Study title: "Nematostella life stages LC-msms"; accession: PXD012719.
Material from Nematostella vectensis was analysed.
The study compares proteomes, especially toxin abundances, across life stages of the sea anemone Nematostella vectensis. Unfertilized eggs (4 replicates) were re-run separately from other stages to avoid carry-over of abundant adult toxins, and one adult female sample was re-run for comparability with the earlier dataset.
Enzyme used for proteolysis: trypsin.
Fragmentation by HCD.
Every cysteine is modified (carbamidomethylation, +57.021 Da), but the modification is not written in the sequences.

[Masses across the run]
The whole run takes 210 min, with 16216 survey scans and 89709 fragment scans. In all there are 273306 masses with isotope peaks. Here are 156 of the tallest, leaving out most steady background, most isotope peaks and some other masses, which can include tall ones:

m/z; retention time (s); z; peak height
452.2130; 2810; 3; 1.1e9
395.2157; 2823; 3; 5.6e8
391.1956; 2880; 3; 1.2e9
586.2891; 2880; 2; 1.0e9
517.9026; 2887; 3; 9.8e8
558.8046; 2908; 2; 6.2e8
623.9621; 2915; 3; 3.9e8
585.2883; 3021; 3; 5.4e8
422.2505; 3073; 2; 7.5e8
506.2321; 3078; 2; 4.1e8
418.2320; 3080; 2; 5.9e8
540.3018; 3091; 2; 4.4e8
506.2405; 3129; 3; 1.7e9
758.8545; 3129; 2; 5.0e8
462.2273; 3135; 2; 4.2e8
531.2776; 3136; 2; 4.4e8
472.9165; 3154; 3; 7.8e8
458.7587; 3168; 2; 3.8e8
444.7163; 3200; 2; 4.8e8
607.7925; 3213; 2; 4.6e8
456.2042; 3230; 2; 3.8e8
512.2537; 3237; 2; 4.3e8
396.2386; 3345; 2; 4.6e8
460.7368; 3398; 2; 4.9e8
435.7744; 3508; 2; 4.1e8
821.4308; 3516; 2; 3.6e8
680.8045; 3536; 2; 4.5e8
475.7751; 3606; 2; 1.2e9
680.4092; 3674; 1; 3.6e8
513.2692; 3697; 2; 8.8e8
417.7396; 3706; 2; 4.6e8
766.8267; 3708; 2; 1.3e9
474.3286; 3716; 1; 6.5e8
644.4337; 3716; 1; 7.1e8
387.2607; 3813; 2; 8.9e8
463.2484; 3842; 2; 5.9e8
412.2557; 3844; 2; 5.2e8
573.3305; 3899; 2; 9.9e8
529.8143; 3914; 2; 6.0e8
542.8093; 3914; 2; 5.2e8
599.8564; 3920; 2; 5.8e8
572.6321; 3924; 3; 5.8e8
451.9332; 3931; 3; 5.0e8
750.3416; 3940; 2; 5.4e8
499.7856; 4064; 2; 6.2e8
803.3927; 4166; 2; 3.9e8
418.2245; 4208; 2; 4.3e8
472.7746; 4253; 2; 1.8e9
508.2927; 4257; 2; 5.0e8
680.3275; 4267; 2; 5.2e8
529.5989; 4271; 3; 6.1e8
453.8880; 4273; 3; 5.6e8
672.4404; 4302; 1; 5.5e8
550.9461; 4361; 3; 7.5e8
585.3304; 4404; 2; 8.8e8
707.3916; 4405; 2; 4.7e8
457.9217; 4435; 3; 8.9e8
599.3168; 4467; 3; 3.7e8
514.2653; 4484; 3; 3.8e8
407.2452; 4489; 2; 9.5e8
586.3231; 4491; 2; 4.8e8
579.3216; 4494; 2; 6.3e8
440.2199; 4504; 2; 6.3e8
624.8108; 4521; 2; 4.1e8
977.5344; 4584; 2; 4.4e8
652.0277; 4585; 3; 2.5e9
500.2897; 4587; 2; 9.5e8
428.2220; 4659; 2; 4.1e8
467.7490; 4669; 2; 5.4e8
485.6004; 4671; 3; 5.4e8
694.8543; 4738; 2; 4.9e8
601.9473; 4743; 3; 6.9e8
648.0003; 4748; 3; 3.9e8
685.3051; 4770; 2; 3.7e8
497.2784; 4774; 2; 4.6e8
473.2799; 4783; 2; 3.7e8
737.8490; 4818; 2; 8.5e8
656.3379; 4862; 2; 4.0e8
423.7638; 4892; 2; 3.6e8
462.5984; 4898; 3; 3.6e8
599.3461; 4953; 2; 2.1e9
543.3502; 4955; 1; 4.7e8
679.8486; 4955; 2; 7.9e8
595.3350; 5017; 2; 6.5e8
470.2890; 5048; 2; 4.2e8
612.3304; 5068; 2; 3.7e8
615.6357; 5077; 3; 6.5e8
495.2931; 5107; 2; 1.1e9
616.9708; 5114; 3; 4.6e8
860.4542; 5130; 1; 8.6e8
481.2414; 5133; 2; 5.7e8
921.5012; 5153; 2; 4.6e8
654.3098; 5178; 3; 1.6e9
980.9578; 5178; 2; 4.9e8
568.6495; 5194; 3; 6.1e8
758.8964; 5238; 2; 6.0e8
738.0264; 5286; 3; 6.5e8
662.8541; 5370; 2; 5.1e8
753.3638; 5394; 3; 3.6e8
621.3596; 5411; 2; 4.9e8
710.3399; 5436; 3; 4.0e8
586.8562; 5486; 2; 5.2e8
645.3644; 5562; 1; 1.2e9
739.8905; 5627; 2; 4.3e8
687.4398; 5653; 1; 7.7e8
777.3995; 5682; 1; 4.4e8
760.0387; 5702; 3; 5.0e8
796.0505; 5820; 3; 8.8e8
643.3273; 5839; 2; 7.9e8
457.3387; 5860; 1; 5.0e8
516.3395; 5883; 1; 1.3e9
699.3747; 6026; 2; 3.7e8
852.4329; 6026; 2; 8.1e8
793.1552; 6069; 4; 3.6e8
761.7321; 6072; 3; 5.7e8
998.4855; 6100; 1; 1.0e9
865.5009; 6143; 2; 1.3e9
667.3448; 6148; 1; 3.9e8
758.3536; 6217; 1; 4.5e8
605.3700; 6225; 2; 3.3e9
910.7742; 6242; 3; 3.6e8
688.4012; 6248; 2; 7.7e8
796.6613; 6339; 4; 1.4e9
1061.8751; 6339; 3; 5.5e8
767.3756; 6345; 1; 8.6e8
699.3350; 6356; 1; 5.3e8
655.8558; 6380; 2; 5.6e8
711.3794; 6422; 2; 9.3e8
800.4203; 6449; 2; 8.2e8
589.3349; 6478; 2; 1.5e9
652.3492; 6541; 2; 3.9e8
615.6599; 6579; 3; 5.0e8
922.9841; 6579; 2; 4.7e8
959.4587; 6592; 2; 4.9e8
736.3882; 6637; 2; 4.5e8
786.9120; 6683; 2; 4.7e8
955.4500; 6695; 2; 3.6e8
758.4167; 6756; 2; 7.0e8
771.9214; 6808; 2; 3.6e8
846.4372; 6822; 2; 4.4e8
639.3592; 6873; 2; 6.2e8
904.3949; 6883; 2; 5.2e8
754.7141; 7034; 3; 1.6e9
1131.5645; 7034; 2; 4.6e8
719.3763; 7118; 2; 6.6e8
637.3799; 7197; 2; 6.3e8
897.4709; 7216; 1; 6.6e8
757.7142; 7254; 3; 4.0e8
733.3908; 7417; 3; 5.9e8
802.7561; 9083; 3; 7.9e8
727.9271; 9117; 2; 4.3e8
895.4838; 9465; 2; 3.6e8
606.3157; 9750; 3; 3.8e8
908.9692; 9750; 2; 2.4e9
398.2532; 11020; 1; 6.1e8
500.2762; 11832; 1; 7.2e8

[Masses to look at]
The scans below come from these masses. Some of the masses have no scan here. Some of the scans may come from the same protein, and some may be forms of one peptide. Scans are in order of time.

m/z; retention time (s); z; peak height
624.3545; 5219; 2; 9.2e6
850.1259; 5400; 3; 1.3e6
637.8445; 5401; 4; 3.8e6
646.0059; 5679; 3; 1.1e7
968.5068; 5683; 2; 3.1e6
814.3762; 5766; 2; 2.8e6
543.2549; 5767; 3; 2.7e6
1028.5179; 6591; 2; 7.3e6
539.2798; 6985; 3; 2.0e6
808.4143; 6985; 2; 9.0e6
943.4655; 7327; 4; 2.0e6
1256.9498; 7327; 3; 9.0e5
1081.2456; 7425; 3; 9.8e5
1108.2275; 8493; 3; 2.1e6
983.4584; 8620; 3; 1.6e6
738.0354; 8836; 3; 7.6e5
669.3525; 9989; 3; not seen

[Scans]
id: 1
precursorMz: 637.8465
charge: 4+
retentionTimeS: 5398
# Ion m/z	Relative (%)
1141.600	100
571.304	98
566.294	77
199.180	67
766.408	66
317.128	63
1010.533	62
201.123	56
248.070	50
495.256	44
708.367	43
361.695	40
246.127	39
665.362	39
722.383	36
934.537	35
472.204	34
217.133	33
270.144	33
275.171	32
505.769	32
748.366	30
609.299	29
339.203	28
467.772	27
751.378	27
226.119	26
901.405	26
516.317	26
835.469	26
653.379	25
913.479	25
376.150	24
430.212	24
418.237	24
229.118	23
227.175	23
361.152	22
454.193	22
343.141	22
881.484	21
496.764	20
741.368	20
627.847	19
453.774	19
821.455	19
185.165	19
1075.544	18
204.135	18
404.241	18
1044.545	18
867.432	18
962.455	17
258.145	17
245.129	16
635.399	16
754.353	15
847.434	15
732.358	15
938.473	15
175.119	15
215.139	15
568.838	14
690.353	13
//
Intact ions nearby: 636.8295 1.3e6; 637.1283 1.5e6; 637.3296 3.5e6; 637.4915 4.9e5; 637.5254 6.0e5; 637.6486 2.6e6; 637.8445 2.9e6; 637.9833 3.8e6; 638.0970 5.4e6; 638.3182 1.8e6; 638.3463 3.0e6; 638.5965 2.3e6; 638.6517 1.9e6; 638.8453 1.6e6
Labelled peaks:
204.135,y2
275.171,y3
516.317,y6
653.379,y7
881.484,y9
1044.545,y10
1141.600,y11
571.304,y11++
627.847,y12++
751.378,y14++
227.175,b2
722.383,b6
361.695,b6++
835.469,b7
418.237,b7++
934.537,b8
467.772,b8++
258.145,y3-NH3
199.180,a2
343.141,ISC-H2O internal
361.152,ISC internal
376.150,PYD internal
ID: LIKDHDIVISCLPYDLHGAIAGK (99%)
Source protein: Uncharacterized protein (NEMVEDRAFT_v1g235305, A7SDG1)

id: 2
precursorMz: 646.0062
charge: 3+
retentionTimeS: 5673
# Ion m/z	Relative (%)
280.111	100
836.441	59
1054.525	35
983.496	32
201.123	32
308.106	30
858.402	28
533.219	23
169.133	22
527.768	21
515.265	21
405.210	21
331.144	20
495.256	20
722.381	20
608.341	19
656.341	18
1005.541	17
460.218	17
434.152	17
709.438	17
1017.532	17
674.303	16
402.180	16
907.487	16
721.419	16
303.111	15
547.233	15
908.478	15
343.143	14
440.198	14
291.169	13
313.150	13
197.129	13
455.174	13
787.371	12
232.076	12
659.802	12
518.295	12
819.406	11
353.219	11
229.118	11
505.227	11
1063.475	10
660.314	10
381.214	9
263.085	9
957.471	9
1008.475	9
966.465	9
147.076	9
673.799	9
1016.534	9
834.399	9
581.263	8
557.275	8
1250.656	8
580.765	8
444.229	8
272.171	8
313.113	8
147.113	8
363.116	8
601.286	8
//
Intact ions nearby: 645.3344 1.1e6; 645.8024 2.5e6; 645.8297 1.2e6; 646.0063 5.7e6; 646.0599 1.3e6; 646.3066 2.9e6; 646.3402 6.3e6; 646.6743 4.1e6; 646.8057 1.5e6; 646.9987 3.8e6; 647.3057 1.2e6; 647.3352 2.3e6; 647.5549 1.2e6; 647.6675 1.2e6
Labelled peaks:
147.113,y1
381.214,y3
495.256,y4
608.341,y5
721.419,y6
907.487,y8
515.265,b10++
291.169,b5-H2O++
ID: LKDLEGASNTADLLNSFK (90%)
Source protein: Catenin alpha (NEMVEDRAFT_v1g82641, A7RIF5)

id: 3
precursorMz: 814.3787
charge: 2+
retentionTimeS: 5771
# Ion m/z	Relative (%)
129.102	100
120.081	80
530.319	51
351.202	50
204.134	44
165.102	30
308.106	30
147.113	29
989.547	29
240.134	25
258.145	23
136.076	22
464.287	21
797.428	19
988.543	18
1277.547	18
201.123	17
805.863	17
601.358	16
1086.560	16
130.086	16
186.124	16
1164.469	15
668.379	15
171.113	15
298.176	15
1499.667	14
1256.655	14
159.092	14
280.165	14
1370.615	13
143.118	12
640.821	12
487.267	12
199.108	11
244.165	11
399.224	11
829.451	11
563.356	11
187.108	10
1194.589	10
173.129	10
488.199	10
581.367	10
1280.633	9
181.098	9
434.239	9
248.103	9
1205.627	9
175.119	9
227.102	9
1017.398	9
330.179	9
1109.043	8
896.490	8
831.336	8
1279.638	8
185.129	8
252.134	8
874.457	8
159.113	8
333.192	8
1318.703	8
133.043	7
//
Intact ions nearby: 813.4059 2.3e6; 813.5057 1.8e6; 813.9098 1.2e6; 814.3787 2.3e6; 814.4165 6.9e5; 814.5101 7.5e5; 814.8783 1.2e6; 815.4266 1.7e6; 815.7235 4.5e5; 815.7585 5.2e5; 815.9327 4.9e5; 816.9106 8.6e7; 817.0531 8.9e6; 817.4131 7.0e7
Labelled peaks:
147.113,y1
204.134,y2
351.202,y3
464.287,y4
668.379,y6
797.428,y7
896.490,y8
1370.615,y12
1499.667,y13
258.145,b2
488.199,b4
831.336,b7
1017.398,b9
1164.469,b10
1277.547,b11
129.102,y1-H2O
130.086,y1-NH3
186.124,y2-H2O
187.108,y2-NH3
333.192,y3-H2O
240.134,b2-H2O
805.863,prec-NH3++
120.081,imm(F)
ID: KEDDDEVEGFLFGK (99%)
Source protein: Uncharacterized protein (NEMVEDRAFT_v1g135950, A7SWX7)

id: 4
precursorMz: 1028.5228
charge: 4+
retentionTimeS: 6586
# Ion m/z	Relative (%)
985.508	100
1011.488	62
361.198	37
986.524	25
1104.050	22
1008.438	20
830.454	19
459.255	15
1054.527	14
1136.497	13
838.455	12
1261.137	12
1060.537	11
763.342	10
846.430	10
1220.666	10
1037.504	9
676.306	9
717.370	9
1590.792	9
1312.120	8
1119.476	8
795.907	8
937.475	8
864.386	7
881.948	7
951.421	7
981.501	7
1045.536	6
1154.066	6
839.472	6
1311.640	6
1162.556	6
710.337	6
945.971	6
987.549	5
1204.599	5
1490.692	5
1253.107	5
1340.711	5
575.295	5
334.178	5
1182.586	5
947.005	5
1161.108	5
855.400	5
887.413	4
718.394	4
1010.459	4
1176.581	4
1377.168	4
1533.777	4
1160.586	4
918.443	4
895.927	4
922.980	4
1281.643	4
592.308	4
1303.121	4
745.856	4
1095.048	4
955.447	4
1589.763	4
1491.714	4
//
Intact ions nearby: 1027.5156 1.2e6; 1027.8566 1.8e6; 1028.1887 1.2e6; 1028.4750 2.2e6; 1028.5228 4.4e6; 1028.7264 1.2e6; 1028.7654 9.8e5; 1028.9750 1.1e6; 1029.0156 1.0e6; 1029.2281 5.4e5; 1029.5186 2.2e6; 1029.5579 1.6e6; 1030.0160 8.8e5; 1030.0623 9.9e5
Labelled peaks:
1220.666,y12
1533.777,y15
1590.792,y16
795.907,y16++
846.430,y17++
881.948,y18++
945.971,y19++
981.501,y20++
1060.537,y22++
1104.050,y23++
1160.586,y24++
1261.137,y26++
717.370,b6
830.454,b7
1045.536,b9
1176.581,b10
710.337,b12++
1490.692,b13
745.856,b13++
1589.763,b14
895.927,b16++
937.475,y19-NH3++
1095.048,y23-H2O++
887.413,b16-NH3++
ID: ANRDFIISQMNEAVNSISGTAQATGPSEPHPLETSGALAK picked at isotope +1 (90%)
Source protein: Catenin alpha (NEMVEDRAFT_v1g82641, A7RIF5)

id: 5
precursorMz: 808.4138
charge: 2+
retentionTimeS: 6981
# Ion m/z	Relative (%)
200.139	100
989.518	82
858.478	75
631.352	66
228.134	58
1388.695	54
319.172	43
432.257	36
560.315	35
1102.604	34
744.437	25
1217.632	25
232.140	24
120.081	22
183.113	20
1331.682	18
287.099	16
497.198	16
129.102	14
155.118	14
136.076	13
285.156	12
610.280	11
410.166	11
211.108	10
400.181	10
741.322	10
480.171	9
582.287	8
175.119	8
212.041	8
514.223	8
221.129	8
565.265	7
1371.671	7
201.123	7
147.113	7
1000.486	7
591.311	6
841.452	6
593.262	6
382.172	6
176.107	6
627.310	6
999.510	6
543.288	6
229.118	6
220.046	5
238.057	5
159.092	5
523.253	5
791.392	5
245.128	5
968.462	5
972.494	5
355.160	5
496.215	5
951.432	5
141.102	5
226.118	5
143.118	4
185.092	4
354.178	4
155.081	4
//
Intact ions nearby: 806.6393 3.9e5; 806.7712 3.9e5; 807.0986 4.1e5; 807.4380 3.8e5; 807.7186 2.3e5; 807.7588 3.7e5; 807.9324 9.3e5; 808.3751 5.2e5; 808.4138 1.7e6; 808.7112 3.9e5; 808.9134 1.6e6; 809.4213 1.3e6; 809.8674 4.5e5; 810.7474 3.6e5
Labelled peaks:
175.119,y1
232.140,y2
319.172,y3
432.257,y4
560.315,y5
631.352,y6
744.437,y7
858.478,y8
989.518,y9
1102.604,y10
1217.632,y11
1331.682,y12
1388.695,y13
228.134,b2
285.156,b3
514.223,b5
627.310,b6
543.288,y5-NH3
841.452,y8-NH3
972.494,y9-NH3
1371.671,y13-NH3
211.108,b2-NH3
382.172,b4-NH3
496.215,b5-H2O
497.198,b5-NH3
610.280,b6-NH3
741.322,b7-NH3
200.139,a2
183.113,LS-H2O internal
201.123,LS internal
229.118,DL internal
287.099,GND internal
400.181,LGND internal
ID: NLGNDLMNLAQLSGR (99%)
Source protein: Catenin alpha (NEMVEDRAFT_v1g82641, A7RIF5)

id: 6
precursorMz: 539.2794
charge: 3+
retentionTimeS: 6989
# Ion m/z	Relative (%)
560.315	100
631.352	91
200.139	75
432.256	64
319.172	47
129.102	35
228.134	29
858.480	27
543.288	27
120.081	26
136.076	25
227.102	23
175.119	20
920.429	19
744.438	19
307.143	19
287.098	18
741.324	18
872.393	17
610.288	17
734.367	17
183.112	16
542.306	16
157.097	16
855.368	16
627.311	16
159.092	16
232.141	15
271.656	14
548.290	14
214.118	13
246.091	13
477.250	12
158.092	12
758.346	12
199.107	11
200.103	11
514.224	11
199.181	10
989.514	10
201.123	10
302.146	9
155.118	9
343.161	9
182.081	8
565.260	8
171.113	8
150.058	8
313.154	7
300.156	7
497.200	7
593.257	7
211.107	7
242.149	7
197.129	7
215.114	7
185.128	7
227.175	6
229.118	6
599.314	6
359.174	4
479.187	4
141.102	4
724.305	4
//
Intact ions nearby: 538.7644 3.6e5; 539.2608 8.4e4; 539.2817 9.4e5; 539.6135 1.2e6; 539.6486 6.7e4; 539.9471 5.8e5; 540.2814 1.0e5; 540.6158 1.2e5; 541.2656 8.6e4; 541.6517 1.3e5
The same neutral mass as scan 5, at another charge and at about the same time. Recurring here: that scan's y2, y3, y4, y5, y6, y7, y8 and y9.
Labelled peaks:
175.119,y1
232.141,y2
319.172,y3
432.256,y4
560.315,y5
631.352,y6
744.438,y7
858.480,y8
989.514,y9
228.134,b2
514.224,b5
627.311,b6
758.346,b7
872.393,b8
158.092,y1-NH3
215.114,y2-NH3
302.146,y3-NH3
542.306,y5-H2O
543.288,y5-NH3
271.656,y5-H2O++
211.107,b2-NH3
497.200,b5-NH3
610.288,b6-NH3
741.324,b7-NH3
855.368,b8-NH3
200.139,a2
599.314,a6
171.113,LG internal
183.112,LS-H2O internal
185.128,LA internal
200.103,AQ internal
201.123,LS internal
229.118,DL internal
242.149,QL internal
246.091,MN internal
287.098,GND internal
343.161,NDL internal
359.174,LMN internal
ID: NLGNDLMNLAQLSGR (99%)
Source protein: Catenin alpha (NEMVEDRAFT_v1g82641, A7RIF5)

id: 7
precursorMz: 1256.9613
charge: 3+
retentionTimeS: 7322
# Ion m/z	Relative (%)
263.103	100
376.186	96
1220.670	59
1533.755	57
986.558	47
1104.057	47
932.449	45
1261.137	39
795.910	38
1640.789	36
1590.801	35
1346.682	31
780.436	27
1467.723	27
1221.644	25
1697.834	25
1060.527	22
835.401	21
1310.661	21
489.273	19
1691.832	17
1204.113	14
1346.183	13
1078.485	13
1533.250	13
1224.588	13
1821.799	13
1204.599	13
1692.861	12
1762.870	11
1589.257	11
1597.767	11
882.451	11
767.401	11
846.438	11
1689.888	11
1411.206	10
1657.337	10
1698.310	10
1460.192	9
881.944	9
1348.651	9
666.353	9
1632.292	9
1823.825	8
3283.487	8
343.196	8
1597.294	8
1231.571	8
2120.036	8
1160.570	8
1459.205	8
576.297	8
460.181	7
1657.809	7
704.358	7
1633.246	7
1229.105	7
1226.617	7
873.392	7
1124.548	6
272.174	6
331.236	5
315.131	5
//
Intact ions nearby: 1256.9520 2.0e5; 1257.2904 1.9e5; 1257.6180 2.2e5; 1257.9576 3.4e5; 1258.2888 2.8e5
Labelled peaks:
331.236,y3
986.558,y10
1220.670,y12
767.401,y15++
1590.801,y16
795.910,y16++
1691.832,y17
846.438,y17++
1762.870,y18
881.944,y18++
2120.036,y22
1060.527,y22++
1104.057,y23++
1160.570,y24++
1204.113,y25++
1261.137,y26++
1310.661,y27++
1346.183,y28++
1467.723,y30++
1533.250,y31++
1597.294,y32++
1640.789,y33++
263.103,b2
376.186,b3
489.273,b4
576.297,b5
704.358,b6
835.401,b7
1078.485,b9
666.353,y13-H2O++
1459.205,y30-NH3++
1632.292,y33-NH3++
1231.571,b11-NH3
315.131,NEA internal
882.451,y18++ isotope
1346.682,y28++ isotope
ID: DFIISQMNEAVNSISGTAQATGPSEPHPLETSGALAK (90%)
Source protein: Catenin alpha (NEMVEDRAFT_v1g82641, A7RIF5)

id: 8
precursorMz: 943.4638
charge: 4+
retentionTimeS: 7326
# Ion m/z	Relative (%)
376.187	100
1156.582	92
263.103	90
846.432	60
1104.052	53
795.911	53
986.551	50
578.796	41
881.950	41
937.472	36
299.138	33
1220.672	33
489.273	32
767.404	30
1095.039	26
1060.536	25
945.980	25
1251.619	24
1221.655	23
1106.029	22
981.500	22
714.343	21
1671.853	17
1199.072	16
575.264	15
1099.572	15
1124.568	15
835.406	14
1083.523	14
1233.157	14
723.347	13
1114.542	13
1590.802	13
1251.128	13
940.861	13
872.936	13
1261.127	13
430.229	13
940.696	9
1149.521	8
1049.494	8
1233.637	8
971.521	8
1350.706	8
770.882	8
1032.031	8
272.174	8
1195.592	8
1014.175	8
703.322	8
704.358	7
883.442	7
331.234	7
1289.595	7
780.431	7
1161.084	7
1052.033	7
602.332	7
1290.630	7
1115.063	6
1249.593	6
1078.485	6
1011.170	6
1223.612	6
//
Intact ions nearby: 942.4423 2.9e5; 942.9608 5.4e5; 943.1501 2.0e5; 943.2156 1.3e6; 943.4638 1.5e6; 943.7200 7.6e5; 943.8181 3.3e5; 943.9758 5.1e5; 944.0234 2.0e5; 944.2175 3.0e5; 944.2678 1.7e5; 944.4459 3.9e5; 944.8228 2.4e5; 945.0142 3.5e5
Labelled peaks:
331.234,y3
986.551,y10
1220.672,y12
767.404,y15++
1590.802,y16
795.911,y16++
846.432,y17++
881.950,y18++
945.980,y19++
981.500,y20++
1032.031,y21++
1060.536,y22++
1104.052,y23++
1261.127,y26++
263.103,b2
376.187,b3
489.273,b4
704.358,b6
835.406,b7
1078.485,b9
1149.521,b10
602.332,y12-NH3++
872.936,y18-H2O++
937.472,y19-NH3++
1052.033,y22-NH3++
1095.039,y23-H2O++
1195.592,y25-NH3++
ID: DFIISQMNEAVNSISGTAQATGPSEPHPLETSGALAK picked at isotope +2 (85%); DFIISQMNEAVN(deam)SISGTAQATGPSEPHPLETSGALAK picked at isotope +1 (15%)
Source protein: Catenin alpha (NEMVEDRAFT_v1g82641, A7RIF5)

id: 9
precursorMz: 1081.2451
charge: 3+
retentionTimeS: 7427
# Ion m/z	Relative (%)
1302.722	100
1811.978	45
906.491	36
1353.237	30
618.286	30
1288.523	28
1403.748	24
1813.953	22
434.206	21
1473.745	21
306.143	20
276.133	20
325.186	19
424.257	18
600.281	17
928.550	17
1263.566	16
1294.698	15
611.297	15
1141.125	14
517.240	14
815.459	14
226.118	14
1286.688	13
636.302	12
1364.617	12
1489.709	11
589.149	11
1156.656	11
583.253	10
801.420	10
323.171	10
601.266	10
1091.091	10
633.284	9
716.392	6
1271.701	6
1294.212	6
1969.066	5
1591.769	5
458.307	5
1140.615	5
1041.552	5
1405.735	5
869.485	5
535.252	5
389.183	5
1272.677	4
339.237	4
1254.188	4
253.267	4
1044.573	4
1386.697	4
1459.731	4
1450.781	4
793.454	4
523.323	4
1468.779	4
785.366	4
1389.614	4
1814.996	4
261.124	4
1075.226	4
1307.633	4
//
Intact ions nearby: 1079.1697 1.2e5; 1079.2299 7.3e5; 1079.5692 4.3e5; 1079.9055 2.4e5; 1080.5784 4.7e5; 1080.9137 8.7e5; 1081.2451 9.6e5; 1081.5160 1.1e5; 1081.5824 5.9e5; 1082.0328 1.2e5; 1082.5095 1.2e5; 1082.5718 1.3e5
Labelled peaks:
458.307,y4
716.392,y6
815.459,y7
928.550,y8
1156.656,y10
1271.701,y11
1386.697,y12
1473.745,y13
801.420,y14++
1811.978,y16
906.491,y16++
1041.552,y19++
1091.091,y20++
1140.615,y21++
1254.188,y23++
1302.722,y24++
1353.237,y25++
1403.748,y26++
306.143,b3
434.206,b4
535.252,b5
636.302,b6
1272.677,b12
1969.066,b19
1294.212,y24-NH3++
517.240,b5-H2O
618.286,b6-H2O
226.118,PQ internal
276.133,FQ internal
325.186,PQV internal
339.237,PLK internal
424.257,PQVV internal
523.323,PQVVV internal
1141.125,y21++ isotope
ID: TGFQTTPQVVVNGVPLKSDDIDIVEEAVIR picked at isotope +2 (99%)
Source protein: Uncharacterized protein (NEMVEDRAFT_v1g135950, A7SWX7)

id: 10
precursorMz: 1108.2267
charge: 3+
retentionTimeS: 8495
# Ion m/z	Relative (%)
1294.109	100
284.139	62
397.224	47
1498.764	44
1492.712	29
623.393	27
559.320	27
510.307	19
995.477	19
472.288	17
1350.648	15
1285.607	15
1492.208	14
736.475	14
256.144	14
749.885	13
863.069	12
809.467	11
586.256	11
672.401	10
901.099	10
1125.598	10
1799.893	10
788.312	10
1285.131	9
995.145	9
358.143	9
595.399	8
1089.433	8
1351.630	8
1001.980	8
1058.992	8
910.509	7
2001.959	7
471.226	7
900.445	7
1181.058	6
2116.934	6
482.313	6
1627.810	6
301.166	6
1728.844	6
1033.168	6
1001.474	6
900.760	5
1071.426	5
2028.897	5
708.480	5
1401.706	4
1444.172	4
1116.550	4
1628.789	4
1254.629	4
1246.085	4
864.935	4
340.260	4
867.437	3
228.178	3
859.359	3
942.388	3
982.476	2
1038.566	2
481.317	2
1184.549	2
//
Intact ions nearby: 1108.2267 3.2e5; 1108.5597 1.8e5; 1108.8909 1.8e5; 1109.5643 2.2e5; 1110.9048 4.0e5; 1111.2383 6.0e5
Labelled peaks:
472.288,y4
559.320,y5
672.401,y6
809.467,y7
910.509,y8
1038.566,y9
1125.598,y10
1254.629,y11
1401.706,y12
1498.764,y13
749.885,y13++
1627.810,y14
1728.844,y15
864.935,y15++
1799.893,y16
900.445,y16++
2001.959,y18
1001.474,y18++
1058.992,y19++
1181.058,y21++
1294.109,y23++
1350.648,y24++
1492.208,y26++
995.145,y26+++
340.260,b3
623.393,b5
736.475,b6
1285.607,y23-NH3++
595.399,a5
708.480,a6
256.144,PW-CO internal
284.139,PW internal
358.143,PEM internal
397.224,LPW internal
471.226,LPEM internal
510.307,LLPW internal
586.256,PEMID internal
995.477,y26+++ isotope
1001.980,y18++ isotope
1492.712,y26++ isotope
ID: LLLPWLPEMIDSDATEPFESQTHLSPTVR (99%)
Source protein: Uncharacterized protein (NEMVEDRAFT_v1g235305, A7SDG1)

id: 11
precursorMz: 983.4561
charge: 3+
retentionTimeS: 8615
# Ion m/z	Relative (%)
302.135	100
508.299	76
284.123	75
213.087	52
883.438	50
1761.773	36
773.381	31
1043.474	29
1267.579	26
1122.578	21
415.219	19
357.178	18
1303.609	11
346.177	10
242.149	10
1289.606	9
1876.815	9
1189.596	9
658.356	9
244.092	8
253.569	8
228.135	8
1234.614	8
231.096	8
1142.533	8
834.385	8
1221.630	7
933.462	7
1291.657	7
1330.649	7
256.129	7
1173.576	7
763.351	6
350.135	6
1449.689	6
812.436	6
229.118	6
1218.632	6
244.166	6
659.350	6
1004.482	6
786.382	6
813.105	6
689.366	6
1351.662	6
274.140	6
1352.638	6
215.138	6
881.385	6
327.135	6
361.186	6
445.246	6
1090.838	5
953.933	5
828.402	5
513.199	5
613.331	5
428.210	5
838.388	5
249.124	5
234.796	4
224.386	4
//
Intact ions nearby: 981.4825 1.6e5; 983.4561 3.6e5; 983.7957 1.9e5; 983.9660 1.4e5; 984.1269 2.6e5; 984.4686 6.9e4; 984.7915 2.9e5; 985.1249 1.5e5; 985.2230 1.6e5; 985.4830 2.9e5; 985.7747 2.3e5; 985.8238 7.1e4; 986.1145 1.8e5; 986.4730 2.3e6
Labelled peaks:
508.299,y4
786.382,y6
883.438,y7
1043.474,y8
1142.533,y9
1289.606,y10
1761.773,y14
881.385,y14++
1876.815,y15
1267.579,y21++
231.096,b2
302.135,b3
415.219,b4
613.331,b6
213.087,b2-H2O
284.123,b3-H2O
274.140,a3
249.124,TF internal
346.177,PTF internal
361.186,FVN internal
445.246,PTFV internal
658.356,PTFVNV internal
ID: (ac)-STAIPTFVNVDPDEMFVCPYDPVHR (99%)
Source protein: CHHC U11-48K-type domain-containing protein (NEMVEDRAFT_v1g103667, A7S3Y4)

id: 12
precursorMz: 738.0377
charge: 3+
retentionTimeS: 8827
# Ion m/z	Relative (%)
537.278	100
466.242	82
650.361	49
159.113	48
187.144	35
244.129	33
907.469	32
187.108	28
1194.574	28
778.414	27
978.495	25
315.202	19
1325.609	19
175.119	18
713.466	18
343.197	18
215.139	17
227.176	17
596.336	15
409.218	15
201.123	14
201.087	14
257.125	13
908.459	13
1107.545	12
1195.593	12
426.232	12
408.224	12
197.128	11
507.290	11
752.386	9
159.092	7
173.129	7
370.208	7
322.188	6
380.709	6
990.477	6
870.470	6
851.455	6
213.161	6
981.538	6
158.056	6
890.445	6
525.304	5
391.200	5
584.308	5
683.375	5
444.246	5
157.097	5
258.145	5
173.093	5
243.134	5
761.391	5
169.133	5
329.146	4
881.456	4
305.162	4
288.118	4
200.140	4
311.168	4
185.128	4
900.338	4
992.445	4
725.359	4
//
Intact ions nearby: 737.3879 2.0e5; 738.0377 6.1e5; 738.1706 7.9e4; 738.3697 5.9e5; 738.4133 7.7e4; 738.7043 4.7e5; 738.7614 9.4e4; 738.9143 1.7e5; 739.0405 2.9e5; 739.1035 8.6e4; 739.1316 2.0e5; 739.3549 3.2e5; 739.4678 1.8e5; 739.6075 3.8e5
Labelled peaks:
175.119,y1
322.188,y2
409.218,y3
466.242,y4
537.278,y5
650.361,y6
778.414,y7
907.469,y8
978.495,y9
1107.545,y10
1194.574,y11
1325.609,y12
187.108,b2
244.129,b3
343.197,b4
444.246,b5
305.162,y2-NH3
761.391,y7-NH3
380.709,y7-H2O++
890.445,y8-NH3
426.232,b5-H2O
525.304,b6-H2O
596.336,b7-H2O
683.375,b8-H2O
159.113,a2
315.202,a4
157.097,VG internal
173.093,EA-CO internal
173.129,VT-CO internal
185.128,LA internal
201.087,EA internal
201.123,VT internal
258.145,GVT internal
288.118,SEA internal
329.146,AEQ internal
370.208,QLAG internal
ID: SVGVTVASSVMSEAEQLAGSFR (99%)
Source protein: Uncharacterized protein (NEMVEDRAFT_v1g235305, A7SDG1)

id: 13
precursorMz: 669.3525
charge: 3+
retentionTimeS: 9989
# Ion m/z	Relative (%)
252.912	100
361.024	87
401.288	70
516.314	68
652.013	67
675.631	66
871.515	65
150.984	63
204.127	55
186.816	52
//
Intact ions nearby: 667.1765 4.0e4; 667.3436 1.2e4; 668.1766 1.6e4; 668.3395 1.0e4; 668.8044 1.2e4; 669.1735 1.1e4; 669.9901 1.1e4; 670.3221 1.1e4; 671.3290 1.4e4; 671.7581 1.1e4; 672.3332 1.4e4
Labelled peaks:
401.288,y3
516.314,y4
871.515,y7
ID: MVDIDDLNAFELLDILR picked at isotope +1 (60%)
Source protein: Uncharacterized protein (NEMVEDRAFT_v1g135950, A7SWX7), if the peptide is right

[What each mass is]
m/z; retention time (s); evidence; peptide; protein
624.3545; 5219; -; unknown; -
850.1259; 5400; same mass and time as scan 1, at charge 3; LIKDHDIVISCLPYDLHGAIAGK; Uncharacterized protein (A7SDG1)
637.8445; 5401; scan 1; LIKDHDIVISCLPYDLHGAIAGK; Uncharacterized protein (A7SDG1)
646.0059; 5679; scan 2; LKDLEGASNTADLLNSFK; Catenin alpha (A7RIF5)
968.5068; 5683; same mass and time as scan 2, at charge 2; LKDLEGASNTADLLNSFK; Catenin alpha (A7RIF5)
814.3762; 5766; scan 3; KEDDDEVEGFLFGK; Uncharacterized protein (A7SWX7)
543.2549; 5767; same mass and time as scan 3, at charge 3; KEDDDEVEGFLFGK; Uncharacterized protein (A7SWX7)
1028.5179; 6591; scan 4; ANRDFIISQMNEAVNSISGTAQATGPSEPHPLETSGALAK picked at isotope +1; Catenin alpha (A7RIF5)
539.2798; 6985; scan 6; NLGNDLMNLAQLSGR; Catenin alpha (A7RIF5)
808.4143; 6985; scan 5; NLGNDLMNLAQLSGR; Catenin alpha (A7RIF5)
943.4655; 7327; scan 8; DFIISQMNEAVNSISGTAQATGPSEPHPLETSGALAK picked at isotope +2; Catenin alpha (A7RIF5)
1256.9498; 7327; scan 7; DFIISQMNEAVNSISGTAQATGPSEPHPLETSGALAK; Catenin alpha (A7RIF5)
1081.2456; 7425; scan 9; TGFQTTPQVVVNGVPLKSDDIDIVEEAVIR picked at isotope +2; Uncharacterized protein (A7SWX7)
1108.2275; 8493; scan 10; LLLPWLPEMIDSDATEPFESQTHLSPTVR; Uncharacterized protein (A7SDG1)
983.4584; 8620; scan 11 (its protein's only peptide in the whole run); (ac)-STAIPTFVNVDPDEMFVCPYDPVHR; CHHC U11-48K-type domain-containing protein (A7S3Y4) (rests on one peptide)
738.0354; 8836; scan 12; SVGVTVASSVMSEAEQLAGSFR; Uncharacterized protein (A7SDG1)
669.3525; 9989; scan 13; MVDIDDLNAFELLDILR picked at isotope +1 (uncertain); Uncharacterized protein (A7SWX7), if the peptide is right

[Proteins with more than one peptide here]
- Scans 1, 10 and 12: 3 peptides of Uncharacterized protein (NEMVEDRAFT_v1g235305, A7SDG1). These scans cover residues 392-420, 485-506 and 525-547 of its 860 residues.
- Scans 2, 4, 5, 6, 7 and 8: 4 peptides of Catenin alpha (NEMVEDRAFT_v1g82641, A7RIF5). These scans cover residues 146-178 and 224-263 of its 628 residues.
- Scans 3 and 9: 2 peptides of Uncharacterized protein (NEMVEDRAFT_v1g135950, A7SWX7). These scans cover residues 247-260 and 598-627 of its 679 residues. Scan 13 may belong here too.